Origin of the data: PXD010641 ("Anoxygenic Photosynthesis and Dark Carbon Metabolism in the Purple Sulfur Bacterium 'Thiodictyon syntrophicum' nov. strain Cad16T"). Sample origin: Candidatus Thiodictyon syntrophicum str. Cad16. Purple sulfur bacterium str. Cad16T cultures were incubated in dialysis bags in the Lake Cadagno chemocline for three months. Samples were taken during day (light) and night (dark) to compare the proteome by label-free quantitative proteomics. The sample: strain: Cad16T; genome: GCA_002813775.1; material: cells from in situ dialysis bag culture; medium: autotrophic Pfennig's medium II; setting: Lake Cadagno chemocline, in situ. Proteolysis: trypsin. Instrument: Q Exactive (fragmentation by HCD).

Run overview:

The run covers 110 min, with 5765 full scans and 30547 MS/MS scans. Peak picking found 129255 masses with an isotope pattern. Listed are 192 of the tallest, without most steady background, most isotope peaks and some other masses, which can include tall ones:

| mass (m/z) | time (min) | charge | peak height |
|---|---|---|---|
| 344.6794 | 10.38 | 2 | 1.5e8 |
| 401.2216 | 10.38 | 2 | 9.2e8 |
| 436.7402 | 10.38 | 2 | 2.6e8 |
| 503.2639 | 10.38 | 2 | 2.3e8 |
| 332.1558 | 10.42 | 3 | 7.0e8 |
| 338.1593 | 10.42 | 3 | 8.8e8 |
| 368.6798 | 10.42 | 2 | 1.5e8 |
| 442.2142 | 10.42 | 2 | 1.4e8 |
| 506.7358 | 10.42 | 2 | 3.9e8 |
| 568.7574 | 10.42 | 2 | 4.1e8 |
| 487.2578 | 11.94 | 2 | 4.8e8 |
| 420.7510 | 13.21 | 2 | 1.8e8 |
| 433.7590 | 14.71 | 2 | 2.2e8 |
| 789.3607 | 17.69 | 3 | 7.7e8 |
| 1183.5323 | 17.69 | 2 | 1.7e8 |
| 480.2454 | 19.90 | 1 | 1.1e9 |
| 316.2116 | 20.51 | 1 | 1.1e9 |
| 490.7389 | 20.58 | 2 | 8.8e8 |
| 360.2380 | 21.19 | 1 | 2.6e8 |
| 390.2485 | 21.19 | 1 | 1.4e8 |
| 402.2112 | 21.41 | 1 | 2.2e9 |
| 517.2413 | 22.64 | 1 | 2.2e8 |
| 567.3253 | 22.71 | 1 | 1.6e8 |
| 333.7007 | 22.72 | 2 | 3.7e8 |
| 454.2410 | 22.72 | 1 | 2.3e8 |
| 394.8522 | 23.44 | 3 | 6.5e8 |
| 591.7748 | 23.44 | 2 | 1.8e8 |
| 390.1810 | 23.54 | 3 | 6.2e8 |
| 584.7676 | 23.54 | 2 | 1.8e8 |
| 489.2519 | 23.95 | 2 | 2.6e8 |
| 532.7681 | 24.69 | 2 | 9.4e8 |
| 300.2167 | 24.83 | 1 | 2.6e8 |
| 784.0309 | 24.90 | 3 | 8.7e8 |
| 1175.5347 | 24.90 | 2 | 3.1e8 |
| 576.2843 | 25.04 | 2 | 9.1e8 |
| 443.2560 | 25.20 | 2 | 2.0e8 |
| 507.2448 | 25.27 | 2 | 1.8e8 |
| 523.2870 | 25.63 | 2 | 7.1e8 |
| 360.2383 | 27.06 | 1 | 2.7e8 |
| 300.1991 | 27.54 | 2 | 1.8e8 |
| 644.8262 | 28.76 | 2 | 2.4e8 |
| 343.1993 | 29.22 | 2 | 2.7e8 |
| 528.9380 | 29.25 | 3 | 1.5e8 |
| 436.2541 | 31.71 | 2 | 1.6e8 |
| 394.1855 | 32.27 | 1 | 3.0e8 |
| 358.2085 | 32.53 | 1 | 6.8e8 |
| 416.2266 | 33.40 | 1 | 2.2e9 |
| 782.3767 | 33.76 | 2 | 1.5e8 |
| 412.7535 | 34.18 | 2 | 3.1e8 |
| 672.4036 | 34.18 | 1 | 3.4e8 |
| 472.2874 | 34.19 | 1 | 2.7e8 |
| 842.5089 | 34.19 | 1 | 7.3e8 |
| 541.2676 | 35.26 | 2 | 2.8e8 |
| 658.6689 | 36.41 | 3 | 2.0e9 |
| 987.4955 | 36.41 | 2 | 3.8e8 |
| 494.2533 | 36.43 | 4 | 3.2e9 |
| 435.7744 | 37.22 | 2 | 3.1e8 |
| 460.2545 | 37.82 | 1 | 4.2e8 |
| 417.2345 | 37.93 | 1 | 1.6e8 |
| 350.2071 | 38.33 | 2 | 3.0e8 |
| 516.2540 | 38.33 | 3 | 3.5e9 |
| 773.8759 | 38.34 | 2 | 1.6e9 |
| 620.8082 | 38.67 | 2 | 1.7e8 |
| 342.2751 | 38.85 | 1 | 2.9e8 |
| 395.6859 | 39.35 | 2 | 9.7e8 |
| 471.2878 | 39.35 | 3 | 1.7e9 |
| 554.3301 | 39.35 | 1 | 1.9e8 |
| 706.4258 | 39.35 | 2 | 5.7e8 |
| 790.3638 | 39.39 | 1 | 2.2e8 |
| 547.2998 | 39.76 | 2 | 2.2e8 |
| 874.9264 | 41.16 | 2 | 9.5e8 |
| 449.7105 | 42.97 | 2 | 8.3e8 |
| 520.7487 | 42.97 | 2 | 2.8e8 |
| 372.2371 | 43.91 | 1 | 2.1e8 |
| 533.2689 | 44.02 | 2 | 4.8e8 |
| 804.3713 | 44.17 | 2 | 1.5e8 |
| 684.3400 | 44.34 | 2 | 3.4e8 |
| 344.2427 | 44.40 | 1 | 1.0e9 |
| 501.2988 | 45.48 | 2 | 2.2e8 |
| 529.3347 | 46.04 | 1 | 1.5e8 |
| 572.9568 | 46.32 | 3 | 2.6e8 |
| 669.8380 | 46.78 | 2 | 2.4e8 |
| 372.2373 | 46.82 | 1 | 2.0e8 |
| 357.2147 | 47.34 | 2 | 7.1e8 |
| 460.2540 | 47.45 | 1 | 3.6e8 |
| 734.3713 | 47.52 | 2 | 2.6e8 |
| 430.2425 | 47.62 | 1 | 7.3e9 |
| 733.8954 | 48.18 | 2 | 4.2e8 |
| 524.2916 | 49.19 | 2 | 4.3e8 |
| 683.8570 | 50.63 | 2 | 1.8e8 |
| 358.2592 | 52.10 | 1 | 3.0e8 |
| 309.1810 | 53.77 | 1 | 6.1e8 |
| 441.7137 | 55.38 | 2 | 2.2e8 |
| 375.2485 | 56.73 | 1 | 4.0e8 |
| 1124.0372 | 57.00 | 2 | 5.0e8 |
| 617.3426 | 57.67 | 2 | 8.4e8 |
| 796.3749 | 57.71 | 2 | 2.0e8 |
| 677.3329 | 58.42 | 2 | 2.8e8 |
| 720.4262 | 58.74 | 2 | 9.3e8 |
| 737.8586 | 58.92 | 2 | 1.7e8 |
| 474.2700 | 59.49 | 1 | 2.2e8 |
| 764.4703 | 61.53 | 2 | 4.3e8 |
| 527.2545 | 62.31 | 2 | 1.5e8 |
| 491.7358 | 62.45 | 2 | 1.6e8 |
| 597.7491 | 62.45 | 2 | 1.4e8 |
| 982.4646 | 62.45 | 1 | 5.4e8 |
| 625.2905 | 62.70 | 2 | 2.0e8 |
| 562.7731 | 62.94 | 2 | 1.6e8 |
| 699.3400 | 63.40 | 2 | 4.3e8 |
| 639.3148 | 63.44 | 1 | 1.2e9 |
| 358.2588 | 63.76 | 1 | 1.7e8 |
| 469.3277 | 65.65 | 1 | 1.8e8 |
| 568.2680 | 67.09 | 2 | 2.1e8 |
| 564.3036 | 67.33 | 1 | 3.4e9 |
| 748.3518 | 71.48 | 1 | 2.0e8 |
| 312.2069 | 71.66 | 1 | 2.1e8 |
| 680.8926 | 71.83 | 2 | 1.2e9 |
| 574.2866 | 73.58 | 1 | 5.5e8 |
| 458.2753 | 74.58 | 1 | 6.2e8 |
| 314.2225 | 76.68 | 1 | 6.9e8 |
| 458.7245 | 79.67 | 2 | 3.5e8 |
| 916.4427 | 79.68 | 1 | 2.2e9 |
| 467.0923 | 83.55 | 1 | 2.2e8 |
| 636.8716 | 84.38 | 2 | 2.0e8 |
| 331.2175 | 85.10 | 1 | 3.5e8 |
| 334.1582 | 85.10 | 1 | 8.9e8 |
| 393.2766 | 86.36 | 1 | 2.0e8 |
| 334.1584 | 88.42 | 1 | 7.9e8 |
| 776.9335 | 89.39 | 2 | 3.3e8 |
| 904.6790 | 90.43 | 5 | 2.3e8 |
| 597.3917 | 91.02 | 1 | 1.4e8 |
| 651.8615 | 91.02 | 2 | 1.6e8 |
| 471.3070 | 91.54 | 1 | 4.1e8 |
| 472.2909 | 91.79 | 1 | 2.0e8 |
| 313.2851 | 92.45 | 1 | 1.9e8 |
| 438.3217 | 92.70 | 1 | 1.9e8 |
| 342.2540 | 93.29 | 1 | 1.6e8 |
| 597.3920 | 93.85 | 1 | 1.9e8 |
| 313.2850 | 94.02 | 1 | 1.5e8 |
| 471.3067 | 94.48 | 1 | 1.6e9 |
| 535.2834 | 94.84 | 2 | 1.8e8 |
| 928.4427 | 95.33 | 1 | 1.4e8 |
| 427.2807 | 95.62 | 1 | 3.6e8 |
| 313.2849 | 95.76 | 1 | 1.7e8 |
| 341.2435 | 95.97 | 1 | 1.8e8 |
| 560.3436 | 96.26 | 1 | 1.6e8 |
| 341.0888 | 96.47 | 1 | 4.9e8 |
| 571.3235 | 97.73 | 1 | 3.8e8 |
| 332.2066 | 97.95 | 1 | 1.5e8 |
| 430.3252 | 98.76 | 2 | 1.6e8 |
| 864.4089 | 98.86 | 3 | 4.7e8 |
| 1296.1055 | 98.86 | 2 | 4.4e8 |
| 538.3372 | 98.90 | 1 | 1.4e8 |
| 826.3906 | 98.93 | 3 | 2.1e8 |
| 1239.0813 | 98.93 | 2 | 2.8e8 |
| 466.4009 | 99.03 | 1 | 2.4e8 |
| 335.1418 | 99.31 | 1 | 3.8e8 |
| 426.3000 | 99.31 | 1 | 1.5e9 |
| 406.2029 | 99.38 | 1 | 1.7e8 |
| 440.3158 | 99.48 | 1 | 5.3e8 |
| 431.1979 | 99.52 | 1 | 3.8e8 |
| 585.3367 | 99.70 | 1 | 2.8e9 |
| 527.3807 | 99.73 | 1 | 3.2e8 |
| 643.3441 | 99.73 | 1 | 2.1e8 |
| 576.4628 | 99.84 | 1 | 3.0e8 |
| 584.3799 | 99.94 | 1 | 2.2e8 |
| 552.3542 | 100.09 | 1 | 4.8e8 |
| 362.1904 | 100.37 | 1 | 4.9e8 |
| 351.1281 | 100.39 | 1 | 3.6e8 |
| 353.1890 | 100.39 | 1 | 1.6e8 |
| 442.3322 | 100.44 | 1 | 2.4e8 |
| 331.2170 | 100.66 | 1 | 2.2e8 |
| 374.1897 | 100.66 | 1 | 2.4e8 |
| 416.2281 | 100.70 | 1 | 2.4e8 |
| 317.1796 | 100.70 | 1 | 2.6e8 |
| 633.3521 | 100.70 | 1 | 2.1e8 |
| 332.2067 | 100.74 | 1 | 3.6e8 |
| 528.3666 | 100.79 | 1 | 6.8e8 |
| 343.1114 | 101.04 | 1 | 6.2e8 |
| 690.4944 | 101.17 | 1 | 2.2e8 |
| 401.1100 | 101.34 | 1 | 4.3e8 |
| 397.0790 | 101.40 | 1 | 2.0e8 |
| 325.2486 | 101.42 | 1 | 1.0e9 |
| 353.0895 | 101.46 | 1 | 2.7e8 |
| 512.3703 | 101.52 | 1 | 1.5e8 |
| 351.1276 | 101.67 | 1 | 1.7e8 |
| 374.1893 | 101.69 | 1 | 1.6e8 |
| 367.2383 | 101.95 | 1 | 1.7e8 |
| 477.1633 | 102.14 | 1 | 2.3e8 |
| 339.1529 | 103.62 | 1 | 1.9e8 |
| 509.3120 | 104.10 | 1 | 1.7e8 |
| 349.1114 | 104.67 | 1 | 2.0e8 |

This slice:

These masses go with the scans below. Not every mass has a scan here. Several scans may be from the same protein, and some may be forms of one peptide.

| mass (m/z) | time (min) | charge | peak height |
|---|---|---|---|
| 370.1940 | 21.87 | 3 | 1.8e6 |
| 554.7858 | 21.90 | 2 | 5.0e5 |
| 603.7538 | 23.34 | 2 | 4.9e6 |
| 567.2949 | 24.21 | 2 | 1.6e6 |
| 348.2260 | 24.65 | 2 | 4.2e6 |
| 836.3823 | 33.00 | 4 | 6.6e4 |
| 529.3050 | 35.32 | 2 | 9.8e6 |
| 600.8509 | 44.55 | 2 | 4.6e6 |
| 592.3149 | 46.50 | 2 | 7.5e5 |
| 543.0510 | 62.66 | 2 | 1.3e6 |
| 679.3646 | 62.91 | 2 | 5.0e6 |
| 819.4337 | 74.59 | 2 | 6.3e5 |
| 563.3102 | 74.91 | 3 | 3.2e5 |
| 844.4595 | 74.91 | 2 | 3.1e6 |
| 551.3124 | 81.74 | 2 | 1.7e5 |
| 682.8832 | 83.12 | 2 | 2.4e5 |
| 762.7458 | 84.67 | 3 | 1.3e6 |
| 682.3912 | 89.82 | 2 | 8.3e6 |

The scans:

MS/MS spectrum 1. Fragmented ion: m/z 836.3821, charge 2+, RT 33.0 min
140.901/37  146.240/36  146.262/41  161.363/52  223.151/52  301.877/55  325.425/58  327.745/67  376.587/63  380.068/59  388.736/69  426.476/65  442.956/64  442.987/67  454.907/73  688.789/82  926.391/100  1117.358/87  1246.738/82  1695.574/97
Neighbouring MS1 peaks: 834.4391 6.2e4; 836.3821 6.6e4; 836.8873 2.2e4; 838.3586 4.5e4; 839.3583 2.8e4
Identified fragments: no assignments
Suggested sequence: unassigned

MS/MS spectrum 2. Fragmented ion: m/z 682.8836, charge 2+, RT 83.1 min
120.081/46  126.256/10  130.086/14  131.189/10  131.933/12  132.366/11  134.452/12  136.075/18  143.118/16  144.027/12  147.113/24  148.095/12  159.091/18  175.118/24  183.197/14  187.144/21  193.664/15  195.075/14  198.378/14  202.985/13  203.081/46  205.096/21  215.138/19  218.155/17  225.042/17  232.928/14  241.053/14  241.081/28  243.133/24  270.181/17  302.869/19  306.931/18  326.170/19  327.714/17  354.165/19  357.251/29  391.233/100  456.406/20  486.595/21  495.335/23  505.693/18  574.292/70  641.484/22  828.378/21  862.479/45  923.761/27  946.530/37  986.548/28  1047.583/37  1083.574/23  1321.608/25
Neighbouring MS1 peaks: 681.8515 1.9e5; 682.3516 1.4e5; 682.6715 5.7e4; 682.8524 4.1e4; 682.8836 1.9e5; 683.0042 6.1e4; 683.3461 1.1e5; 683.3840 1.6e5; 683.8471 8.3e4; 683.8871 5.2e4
Identified fragments:
ion	m/z
y(1)	147.113
y(3)	391.233
y(8)	946.530
y(9)	1047.583
b(2)	205.096
y(1)-NH3	130.086
imm. F	120.081
Suggested sequence: FGITLTNNLPFK [0.80]
From: Lipoprotein (THSYN_28560, A0A2K8UFZ8, Candidatus Thiodictyon), if the peptide is right

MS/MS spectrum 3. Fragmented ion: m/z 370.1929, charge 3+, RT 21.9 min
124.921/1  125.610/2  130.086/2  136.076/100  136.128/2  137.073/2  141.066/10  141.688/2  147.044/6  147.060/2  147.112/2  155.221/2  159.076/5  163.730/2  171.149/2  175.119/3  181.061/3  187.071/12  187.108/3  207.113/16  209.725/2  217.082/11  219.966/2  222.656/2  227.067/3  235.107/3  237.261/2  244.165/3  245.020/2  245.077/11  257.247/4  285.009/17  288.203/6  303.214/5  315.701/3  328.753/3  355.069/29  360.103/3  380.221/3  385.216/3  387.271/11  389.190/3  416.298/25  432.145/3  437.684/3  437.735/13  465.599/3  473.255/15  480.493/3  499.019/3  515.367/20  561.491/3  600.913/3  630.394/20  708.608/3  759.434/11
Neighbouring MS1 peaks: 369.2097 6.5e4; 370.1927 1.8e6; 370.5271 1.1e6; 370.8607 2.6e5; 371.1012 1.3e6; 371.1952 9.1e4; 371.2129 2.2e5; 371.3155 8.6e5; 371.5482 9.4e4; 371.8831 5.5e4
Identified fragments:
ion	m/z
y(1)	147.112
y(2)	303.214
y(3)	416.298
y(4)	515.367
y(5)	630.394
y(5)++	315.701
y(6)	759.434
y(6)++	380.221
y(7)++	437.735
y(8)++	473.255
b(2)	235.107
y(1)-NH3	130.086
a(2)	207.113
int(AD-CO)	159.076
int(AD)	187.071
int(DE-CO)	217.082
int(DE-H2O)	227.067
int(DE)	245.077
int(DED)	360.103
imm. Y	136.076
Suggested sequence: YADEDVLRK [0.99]
From: Large ribosomal subunit protein uL6 (rplF, A0A2K8UDL0, Candidatus Thiodictyon)

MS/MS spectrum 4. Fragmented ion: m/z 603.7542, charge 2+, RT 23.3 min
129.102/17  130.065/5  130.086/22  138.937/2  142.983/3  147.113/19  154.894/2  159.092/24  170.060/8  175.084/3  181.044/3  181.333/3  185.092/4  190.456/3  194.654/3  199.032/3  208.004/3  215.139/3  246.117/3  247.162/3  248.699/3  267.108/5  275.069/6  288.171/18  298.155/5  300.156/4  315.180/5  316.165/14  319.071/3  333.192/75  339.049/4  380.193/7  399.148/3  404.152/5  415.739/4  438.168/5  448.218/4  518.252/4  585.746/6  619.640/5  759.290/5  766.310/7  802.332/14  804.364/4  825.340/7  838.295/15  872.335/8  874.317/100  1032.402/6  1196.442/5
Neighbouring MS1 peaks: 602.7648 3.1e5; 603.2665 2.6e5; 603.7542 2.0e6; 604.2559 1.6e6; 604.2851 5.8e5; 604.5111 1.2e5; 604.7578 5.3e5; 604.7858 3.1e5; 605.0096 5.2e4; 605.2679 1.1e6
Identified fragments: no assignments
Suggested sequence: unidentified

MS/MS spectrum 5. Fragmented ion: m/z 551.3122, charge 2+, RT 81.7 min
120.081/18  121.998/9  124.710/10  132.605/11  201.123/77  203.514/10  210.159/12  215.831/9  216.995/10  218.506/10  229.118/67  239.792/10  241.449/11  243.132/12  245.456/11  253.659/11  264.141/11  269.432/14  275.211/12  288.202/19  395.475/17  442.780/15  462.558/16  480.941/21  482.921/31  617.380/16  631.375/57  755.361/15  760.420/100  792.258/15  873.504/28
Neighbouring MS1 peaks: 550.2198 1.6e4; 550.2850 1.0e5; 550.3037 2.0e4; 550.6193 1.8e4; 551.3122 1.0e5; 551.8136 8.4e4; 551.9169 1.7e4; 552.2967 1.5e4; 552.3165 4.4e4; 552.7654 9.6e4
Identified fragments:
ion	m/z
y(2)	288.202
y(5)	631.375
y(6)	760.420
y(7)	873.504
b(2)	229.118
a(2)	201.123
int(IE)	243.132
Suggested sequence: DLIELTELR [0.99]
From: Cas10/Cmr2 second palm domain-containing protein (THSYN_32600, A0A2K8UJB2, Candidatus Thiodictyon)

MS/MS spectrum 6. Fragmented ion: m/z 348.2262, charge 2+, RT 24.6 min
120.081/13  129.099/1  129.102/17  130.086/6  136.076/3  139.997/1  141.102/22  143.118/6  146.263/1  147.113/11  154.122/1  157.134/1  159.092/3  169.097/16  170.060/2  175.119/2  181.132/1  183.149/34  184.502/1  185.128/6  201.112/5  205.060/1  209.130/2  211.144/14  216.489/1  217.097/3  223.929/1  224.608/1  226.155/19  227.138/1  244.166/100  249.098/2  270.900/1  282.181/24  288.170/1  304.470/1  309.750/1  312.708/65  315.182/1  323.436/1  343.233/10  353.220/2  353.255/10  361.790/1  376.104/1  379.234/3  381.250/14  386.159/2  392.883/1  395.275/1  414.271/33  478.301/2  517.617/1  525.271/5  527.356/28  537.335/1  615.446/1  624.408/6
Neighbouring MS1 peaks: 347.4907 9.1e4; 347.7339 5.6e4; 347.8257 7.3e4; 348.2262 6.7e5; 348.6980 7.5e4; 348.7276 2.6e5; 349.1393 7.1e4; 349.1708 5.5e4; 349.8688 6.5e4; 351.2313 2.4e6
Identified fragments:
ion	m/z
y(1)	147.113
y(2)	244.166
y(3)	343.233
y(4)	414.271
y(5)	527.356
y(6)	624.408
y(6)++	312.708
b(2)	169.097
b(3)	282.181
b(4)	353.220
y(1)-H2O	129.102
y(1)-NH3	130.086
y(2)-H2O	226.155
y(2)-NH3	227.138
a(2)	141.102
int(IA-CO)	157.134
int(PI-CO)	183.149
int(IA)	185.128
int(PI)	211.144
int(PIAV)	381.250
int(PIAVP)	478.301
Suggested sequence: APIAVPK [0.99]
From: Large ribosomal subunit protein uL6 (rplF, A0A2K8UDL0, Candidatus Thiodictyon)

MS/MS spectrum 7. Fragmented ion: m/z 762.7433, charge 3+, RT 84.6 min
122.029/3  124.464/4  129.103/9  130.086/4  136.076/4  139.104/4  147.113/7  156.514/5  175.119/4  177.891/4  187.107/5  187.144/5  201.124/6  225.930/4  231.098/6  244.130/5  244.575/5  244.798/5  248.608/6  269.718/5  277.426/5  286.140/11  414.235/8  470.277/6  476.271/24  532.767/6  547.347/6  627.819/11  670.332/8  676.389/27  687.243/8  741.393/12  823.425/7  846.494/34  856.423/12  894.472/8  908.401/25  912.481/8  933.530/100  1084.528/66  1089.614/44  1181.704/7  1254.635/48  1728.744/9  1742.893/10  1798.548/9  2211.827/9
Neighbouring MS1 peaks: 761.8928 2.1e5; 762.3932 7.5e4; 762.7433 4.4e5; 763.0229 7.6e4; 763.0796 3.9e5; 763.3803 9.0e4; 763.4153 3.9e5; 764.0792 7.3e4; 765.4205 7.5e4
Identified fragments:
ion	m/z
y(1)	147.113
y(4)	476.271
y(6)	676.389
y(8)	846.494
y(9)	933.530
y(11)	1089.614
b(8)	912.481
b(10)	1084.528
b(12)	1254.635
b(12)++	627.819
y(1)-H2O	129.103
y(1)-NH3	130.086
b(8)-H2O	894.472
a(2)	201.124
int(VS)	187.107
int(TE)	231.098
int(GVS)	244.130
int(LGD)	286.140
Suggested sequence: LDDVREALGDIGVSGITVTEVK [0.90]
From: Transcriptional regulator (THSYN_00355, A0A2K8U1V8, Candidatus Thiodictyon)

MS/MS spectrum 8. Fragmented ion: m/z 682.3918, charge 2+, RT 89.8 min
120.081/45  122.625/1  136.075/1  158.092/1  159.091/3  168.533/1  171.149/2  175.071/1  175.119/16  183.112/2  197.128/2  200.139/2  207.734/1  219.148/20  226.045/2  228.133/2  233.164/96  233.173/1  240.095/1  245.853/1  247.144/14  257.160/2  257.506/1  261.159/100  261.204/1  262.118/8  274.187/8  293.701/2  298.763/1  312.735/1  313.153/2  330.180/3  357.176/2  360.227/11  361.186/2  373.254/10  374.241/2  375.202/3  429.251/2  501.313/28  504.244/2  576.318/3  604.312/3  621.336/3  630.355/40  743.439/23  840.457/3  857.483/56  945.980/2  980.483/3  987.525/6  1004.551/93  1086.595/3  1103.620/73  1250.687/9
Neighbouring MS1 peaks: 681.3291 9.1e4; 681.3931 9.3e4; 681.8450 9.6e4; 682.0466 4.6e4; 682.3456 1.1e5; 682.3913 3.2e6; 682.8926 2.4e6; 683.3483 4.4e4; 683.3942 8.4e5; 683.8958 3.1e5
Identified fragments:
ion	m/z
y(1)	175.119
y(2)	274.187
y(3)	373.254
y(4)	501.313
y(5)	630.355
y(6)	743.439
y(7)	857.483
y(8)	1004.551
y(9)	1103.620
y(10)	1250.687
b(2)	261.159
b(3)	360.227
b(5)	621.336
y(1)-NH3	158.092
y(2)-NH3	257.160
y(7)-NH3	840.457
y(8)-NH3	987.525
y(9)-NH3	1086.595
b(5)-NH3	604.312
a(2)	233.164
int(NL-CO)	200.139
int(FV-CO)	219.148
int(NL)	228.133
int(FV)	247.144
int(FN)	262.118
int(NLE)	357.176
int(VFN)	361.186
int(FNL)	375.202
int(FNLE)	504.244
imm. F	120.081
Suggested sequence: IFVFNLEQVVR [0.99]
From: Transcriptional regulator (THSYN_00355, A0A2K8U1V8, Candidatus Thiodictyon)

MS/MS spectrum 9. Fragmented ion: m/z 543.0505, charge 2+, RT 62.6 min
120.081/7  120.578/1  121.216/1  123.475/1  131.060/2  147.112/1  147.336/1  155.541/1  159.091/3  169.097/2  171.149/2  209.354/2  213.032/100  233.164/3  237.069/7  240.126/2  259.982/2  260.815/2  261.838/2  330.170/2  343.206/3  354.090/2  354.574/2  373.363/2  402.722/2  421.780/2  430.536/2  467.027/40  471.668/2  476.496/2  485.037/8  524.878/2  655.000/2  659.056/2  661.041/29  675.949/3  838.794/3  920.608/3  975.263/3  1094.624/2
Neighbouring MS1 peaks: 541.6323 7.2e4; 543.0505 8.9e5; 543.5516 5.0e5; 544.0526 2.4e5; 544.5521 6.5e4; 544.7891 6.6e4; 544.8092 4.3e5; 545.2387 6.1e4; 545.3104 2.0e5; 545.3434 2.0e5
Identified fragments: no assignments
Suggested sequence: unknown

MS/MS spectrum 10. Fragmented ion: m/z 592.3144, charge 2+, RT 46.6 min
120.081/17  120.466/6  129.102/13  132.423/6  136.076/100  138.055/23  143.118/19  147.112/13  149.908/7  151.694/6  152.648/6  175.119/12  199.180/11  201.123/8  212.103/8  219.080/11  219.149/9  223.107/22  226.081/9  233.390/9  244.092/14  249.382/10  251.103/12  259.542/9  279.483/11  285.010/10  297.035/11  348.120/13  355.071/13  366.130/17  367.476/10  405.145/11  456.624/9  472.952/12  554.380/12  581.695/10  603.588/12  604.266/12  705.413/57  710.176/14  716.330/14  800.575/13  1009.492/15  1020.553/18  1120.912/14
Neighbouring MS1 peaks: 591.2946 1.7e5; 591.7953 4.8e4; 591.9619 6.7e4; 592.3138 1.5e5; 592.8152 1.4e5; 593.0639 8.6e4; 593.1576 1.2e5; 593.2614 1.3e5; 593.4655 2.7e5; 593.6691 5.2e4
Identified fragments:
ion	m/z
y(1)	147.112
y(7)	705.413
y(10)	1020.553
b(2)	251.103
b(3)	366.130
y(1)-H2O	129.102
b(3)-H2O	348.120
a(2)	223.107
imm. Y	136.076
Suggested sequence: YSDIASSSLIK [0.80]
From: Lipoprotein (THSYN_28560, A0A2K8UFZ8, Candidatus Thiodictyon), if the peptide is right

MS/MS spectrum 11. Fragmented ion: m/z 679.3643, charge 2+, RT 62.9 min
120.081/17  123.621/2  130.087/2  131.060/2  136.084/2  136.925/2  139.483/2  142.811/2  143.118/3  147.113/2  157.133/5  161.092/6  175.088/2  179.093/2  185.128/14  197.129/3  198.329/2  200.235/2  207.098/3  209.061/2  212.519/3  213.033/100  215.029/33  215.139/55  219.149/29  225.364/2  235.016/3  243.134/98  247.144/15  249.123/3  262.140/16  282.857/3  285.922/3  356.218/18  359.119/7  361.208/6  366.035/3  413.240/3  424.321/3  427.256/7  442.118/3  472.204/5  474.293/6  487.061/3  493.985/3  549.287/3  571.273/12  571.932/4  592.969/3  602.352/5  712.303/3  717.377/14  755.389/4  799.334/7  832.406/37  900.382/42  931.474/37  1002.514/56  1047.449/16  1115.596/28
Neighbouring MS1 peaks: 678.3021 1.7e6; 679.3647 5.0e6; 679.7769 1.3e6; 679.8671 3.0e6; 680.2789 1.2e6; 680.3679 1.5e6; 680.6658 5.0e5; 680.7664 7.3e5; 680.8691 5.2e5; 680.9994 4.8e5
Identified fragments:
ion	m/z
y(1)	147.113
y(2)	262.140
y(3)	361.208
y(4)	474.293
y(5)	602.352
y(6)	717.377
y(7)	832.406
y(8)	931.474
y(9)	1002.514
y(10)	1115.596
b(2)	243.134
b(3)	356.218
b(4)	427.256
y(1)-NH3	130.087
a(2)	215.139
int(IA-CO)	157.133
int(IA)	185.128
int(DDQ)	359.119
int(EIAV)	413.240
int(DDQL)	472.204
Suggested sequence: LEIAVDDQLVDK [0.99]
From: Transcriptional regulator (THSYN_00355, A0A2K8U1V8, Candidatus Thiodictyon)

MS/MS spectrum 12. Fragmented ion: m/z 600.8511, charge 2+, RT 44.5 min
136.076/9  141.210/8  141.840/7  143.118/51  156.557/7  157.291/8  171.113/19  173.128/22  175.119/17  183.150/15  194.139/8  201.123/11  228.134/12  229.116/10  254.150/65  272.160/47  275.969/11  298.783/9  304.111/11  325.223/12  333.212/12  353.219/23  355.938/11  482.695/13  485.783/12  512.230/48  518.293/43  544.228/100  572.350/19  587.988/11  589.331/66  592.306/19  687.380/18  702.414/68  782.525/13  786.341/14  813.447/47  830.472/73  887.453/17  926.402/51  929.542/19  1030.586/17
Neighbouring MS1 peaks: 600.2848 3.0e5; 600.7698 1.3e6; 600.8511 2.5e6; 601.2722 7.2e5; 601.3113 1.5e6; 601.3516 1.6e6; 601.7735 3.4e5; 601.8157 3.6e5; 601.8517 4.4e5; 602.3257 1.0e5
Identified fragments:
ion	m/z
y(3)	333.212
y(5)	518.293
y(6)	589.331
y(7)	702.414
y(8)	830.472
y(9)	929.542
y(10)	1030.586
b(2)	171.113
b(3)	272.160
y(8)-NH3	813.447
b(3)-H2O	254.150
b(4)-H2O	353.219
a(2)	143.118
int(TV-CO)	173.128
int(TV)	201.123
int(VQ)	228.134
Suggested sequence: GITVQLAGQSVK [0.99]
From: Large ribosomal subunit protein uL6 (rplF, A0A2K8UDL0, Candidatus Thiodictyon)

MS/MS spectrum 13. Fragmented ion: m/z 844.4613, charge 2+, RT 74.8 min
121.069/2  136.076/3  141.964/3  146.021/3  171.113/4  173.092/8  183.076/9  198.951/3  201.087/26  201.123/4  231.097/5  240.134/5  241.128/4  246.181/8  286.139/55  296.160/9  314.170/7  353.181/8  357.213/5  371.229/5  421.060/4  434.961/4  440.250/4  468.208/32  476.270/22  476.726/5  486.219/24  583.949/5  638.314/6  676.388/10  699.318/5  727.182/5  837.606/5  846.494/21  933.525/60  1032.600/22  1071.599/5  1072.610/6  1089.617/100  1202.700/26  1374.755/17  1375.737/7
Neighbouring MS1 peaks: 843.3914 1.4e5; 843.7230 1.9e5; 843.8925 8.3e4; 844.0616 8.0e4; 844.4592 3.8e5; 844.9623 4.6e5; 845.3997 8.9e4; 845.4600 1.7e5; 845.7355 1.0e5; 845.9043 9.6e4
Compared with scan 7, the neutral mass is about 598.30 Da lighter. Shared peaks include scan 7's y(4), y(6), y(8), y(9) and y(11). Shifted by that mass: scan 7's b(10) to 486.219 (b(5) here).
Identified fragments:
ion	m/z
y(2)	246.181
y(4)	476.270
y(6)	676.388
y(8)	846.494
y(9)	933.525
y(10)	1032.600
y(11)	1089.617
y(12)	1202.700
y(14)	1374.755
b(2)	201.087
b(3)	314.170
b(5)	486.219
y(3)-H2O	357.213
y(11)-H2O	1071.599
b(2)-H2O	183.076
b(3)-H2O	296.160
b(4)-H2O	353.181
b(5)-H2O	468.208
b(7)-H2O	638.314
a(2)	173.092
int(LG)	171.113
int(TV)	201.123
int(TE)	231.097
int(LGD)	286.139
int(GITV)	371.229
y(11)-H2O isotope	1072.610
Suggested sequence: EALGDIGVSGITVTEVK [0.99]
From: Transcriptional regulator (THSYN_00355, A0A2K8U1V8, Candidatus Thiodictyon)

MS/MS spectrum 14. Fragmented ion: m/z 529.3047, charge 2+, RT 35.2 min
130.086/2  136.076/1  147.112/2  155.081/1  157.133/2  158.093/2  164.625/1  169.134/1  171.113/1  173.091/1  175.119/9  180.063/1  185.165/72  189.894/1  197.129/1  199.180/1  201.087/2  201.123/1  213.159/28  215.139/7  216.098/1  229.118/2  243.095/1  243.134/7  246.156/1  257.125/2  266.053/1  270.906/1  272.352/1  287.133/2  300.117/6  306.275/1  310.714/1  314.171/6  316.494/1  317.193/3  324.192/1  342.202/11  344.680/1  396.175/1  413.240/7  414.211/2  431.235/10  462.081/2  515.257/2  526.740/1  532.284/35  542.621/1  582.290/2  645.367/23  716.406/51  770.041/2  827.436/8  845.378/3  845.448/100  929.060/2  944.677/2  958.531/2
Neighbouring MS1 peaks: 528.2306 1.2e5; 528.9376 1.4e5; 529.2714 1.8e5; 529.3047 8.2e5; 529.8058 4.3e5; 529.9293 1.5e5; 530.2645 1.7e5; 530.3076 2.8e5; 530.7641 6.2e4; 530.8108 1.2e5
Identified fragments:
ion	m/z
y(1)	175.119
y(2)	246.156
y(3)	317.193
y(4)	431.235
y(5)	532.284
y(6)	645.367
y(7)	716.406
y(8)	845.448
y(9)	958.531
b(2)	213.159
b(3)	342.202
b(4)	413.240
y(1)-NH3	158.093
y(4)-NH3	414.211
y(5)-NH3	515.257
y(8)-H2O	827.436
b(3)-H2O	324.192
a(2)	185.165
int(EA-CO)	173.091
int(IT-H2O)	197.129
int(EA)	201.087
int(IT)	215.139
int(TN)	216.098
int(IE)	243.134
int(NAA)	257.125
int(TNA)	287.133
int(IEA)	314.171
Suggested sequence: VIEAITNAAR [0.99]
From: Transcriptional regulator (THSYN_00355, A0A2K8U1V8, Candidatus Thiodictyon)

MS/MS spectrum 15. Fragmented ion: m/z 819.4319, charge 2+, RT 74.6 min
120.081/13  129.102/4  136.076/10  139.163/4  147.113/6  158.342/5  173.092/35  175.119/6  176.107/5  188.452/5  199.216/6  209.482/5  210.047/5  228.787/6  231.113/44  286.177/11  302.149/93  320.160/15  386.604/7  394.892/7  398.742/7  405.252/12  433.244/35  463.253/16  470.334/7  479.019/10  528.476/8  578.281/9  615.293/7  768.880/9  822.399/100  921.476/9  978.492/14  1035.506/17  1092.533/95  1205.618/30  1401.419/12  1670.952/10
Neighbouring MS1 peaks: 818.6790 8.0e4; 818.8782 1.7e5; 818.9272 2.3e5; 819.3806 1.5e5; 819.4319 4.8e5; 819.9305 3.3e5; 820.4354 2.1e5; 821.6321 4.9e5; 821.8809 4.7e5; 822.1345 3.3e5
Identified fragments:
ion	m/z
y(1)	147.113
y(4)	463.253
y(5)	578.281
y(7)	822.399
y(8)	921.476
y(9)	978.492
y(10)	1035.506
y(11)	1092.533
y(12)	1205.618
b(3)	320.160
b(4)	433.244
y(1)-H2O	129.102
b(2)-H2O	231.113
b(3)-H2O	302.149
a(4)	405.252
int(TA)	173.092
int(TAL)	286.177
imm. F	120.081
Suggested sequence: FTALIGGGVPFDSQTK [0.99]
From: Lipoprotein (THSYN_28560, A0A2K8UFZ8, Candidatus Thiodictyon)

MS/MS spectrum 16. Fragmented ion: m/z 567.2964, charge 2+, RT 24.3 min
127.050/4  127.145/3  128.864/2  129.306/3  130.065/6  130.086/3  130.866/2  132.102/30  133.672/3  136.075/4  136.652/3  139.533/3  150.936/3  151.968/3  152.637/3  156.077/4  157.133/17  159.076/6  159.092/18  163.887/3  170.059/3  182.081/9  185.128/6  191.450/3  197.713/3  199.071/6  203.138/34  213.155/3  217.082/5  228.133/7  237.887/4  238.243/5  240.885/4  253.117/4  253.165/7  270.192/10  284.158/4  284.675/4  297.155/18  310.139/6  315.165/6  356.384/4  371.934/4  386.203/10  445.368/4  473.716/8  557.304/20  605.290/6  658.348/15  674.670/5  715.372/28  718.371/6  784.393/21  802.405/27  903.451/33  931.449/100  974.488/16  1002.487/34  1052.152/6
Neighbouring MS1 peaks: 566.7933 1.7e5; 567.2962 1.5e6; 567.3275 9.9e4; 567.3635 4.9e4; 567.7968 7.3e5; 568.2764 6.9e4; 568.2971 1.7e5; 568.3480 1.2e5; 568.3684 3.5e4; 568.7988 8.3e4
Identified fragments:
ion	m/z
y(1)	132.102
y(2)	203.138
b(2)	270.192
b(5)	557.304
b(6)	658.348
b(7)	715.372
b(8)	802.405
b(9)	931.449
b(10)	1002.487
y(2)-H2O	185.128
b(2)-NH3	253.165
b(8)-H2O	784.393
a(9)	903.451
a(10)	974.488
int(TG)	159.076
int(SE-H2O)	199.071
int(SE)	217.082
Suggested sequence: IRTGETGSEAL [0.99]
From: Transcriptional regulator (THSYN_00355, A0A2K8U1V8, Candidatus Thiodictyon)

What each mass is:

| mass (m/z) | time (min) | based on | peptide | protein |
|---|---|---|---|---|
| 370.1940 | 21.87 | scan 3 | YADEDVLRK | rplF |
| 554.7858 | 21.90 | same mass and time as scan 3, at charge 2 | YADEDVLRK | rplF |
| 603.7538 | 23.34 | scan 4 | unknown | - |
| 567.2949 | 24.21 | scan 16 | IRTGETGSEAL | Transcriptional regulator (A0A2K8U1V8) |
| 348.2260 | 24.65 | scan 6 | APIAVPK | rplF |
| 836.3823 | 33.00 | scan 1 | unknown | - |
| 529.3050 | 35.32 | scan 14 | VIEAITNAAR | Transcriptional regulator (A0A2K8U1V8) |
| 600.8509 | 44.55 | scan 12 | GITVQLAGQSVK | rplF |
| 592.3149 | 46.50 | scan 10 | YSDIASSSLIK (uncertain) | Lipoprotein (A0A2K8UFZ8), if the peptide is right |
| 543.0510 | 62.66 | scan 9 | unknown | - |
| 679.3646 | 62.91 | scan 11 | LEIAVDDQLVDK | Transcriptional regulator (A0A2K8U1V8) |
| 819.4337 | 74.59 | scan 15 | FTALIGGGVPFDSQTK | Lipoprotein (A0A2K8UFZ8) |
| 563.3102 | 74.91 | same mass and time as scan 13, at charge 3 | EALGDIGVSGITVTEVK | Transcriptional regulator (A0A2K8U1V8) |
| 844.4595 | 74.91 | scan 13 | EALGDIGVSGITVTEVK | Transcriptional regulator (A0A2K8U1V8) |
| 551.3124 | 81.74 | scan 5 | DLIELTELR | Cas10/Cmr2 second palm domain-containing protein (A0A2K8UJB2) |
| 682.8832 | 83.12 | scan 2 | FGITLTNNLPFK (uncertain) | Lipoprotein (A0A2K8UFZ8), if the peptide is right |
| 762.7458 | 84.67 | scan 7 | LDDVREALGDIGVSGITVTEVK | Transcriptional regulator (A0A2K8U1V8) |
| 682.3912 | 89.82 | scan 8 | IFVFNLEQVVR | Transcriptional regulator (A0A2K8U1V8) |

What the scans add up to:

- Scans 3, 6 and 12: 3 peptides of Large ribosomal subunit protein uL6 (rplF, A0A2K8UDL0, Candidatus Thiodictyon). These scans cover residues 7-25 and 164-172 of its 177 residues.
- Scans 7, 8, 11, 13, 14 and 16: 6 peptides of Transcriptional regulator (THSYN_00355, A0A2K8U1V8, Candidatus Thiodictyon). These scans cover residues 13-34, 61-82 and 91-112 of its 112 residues.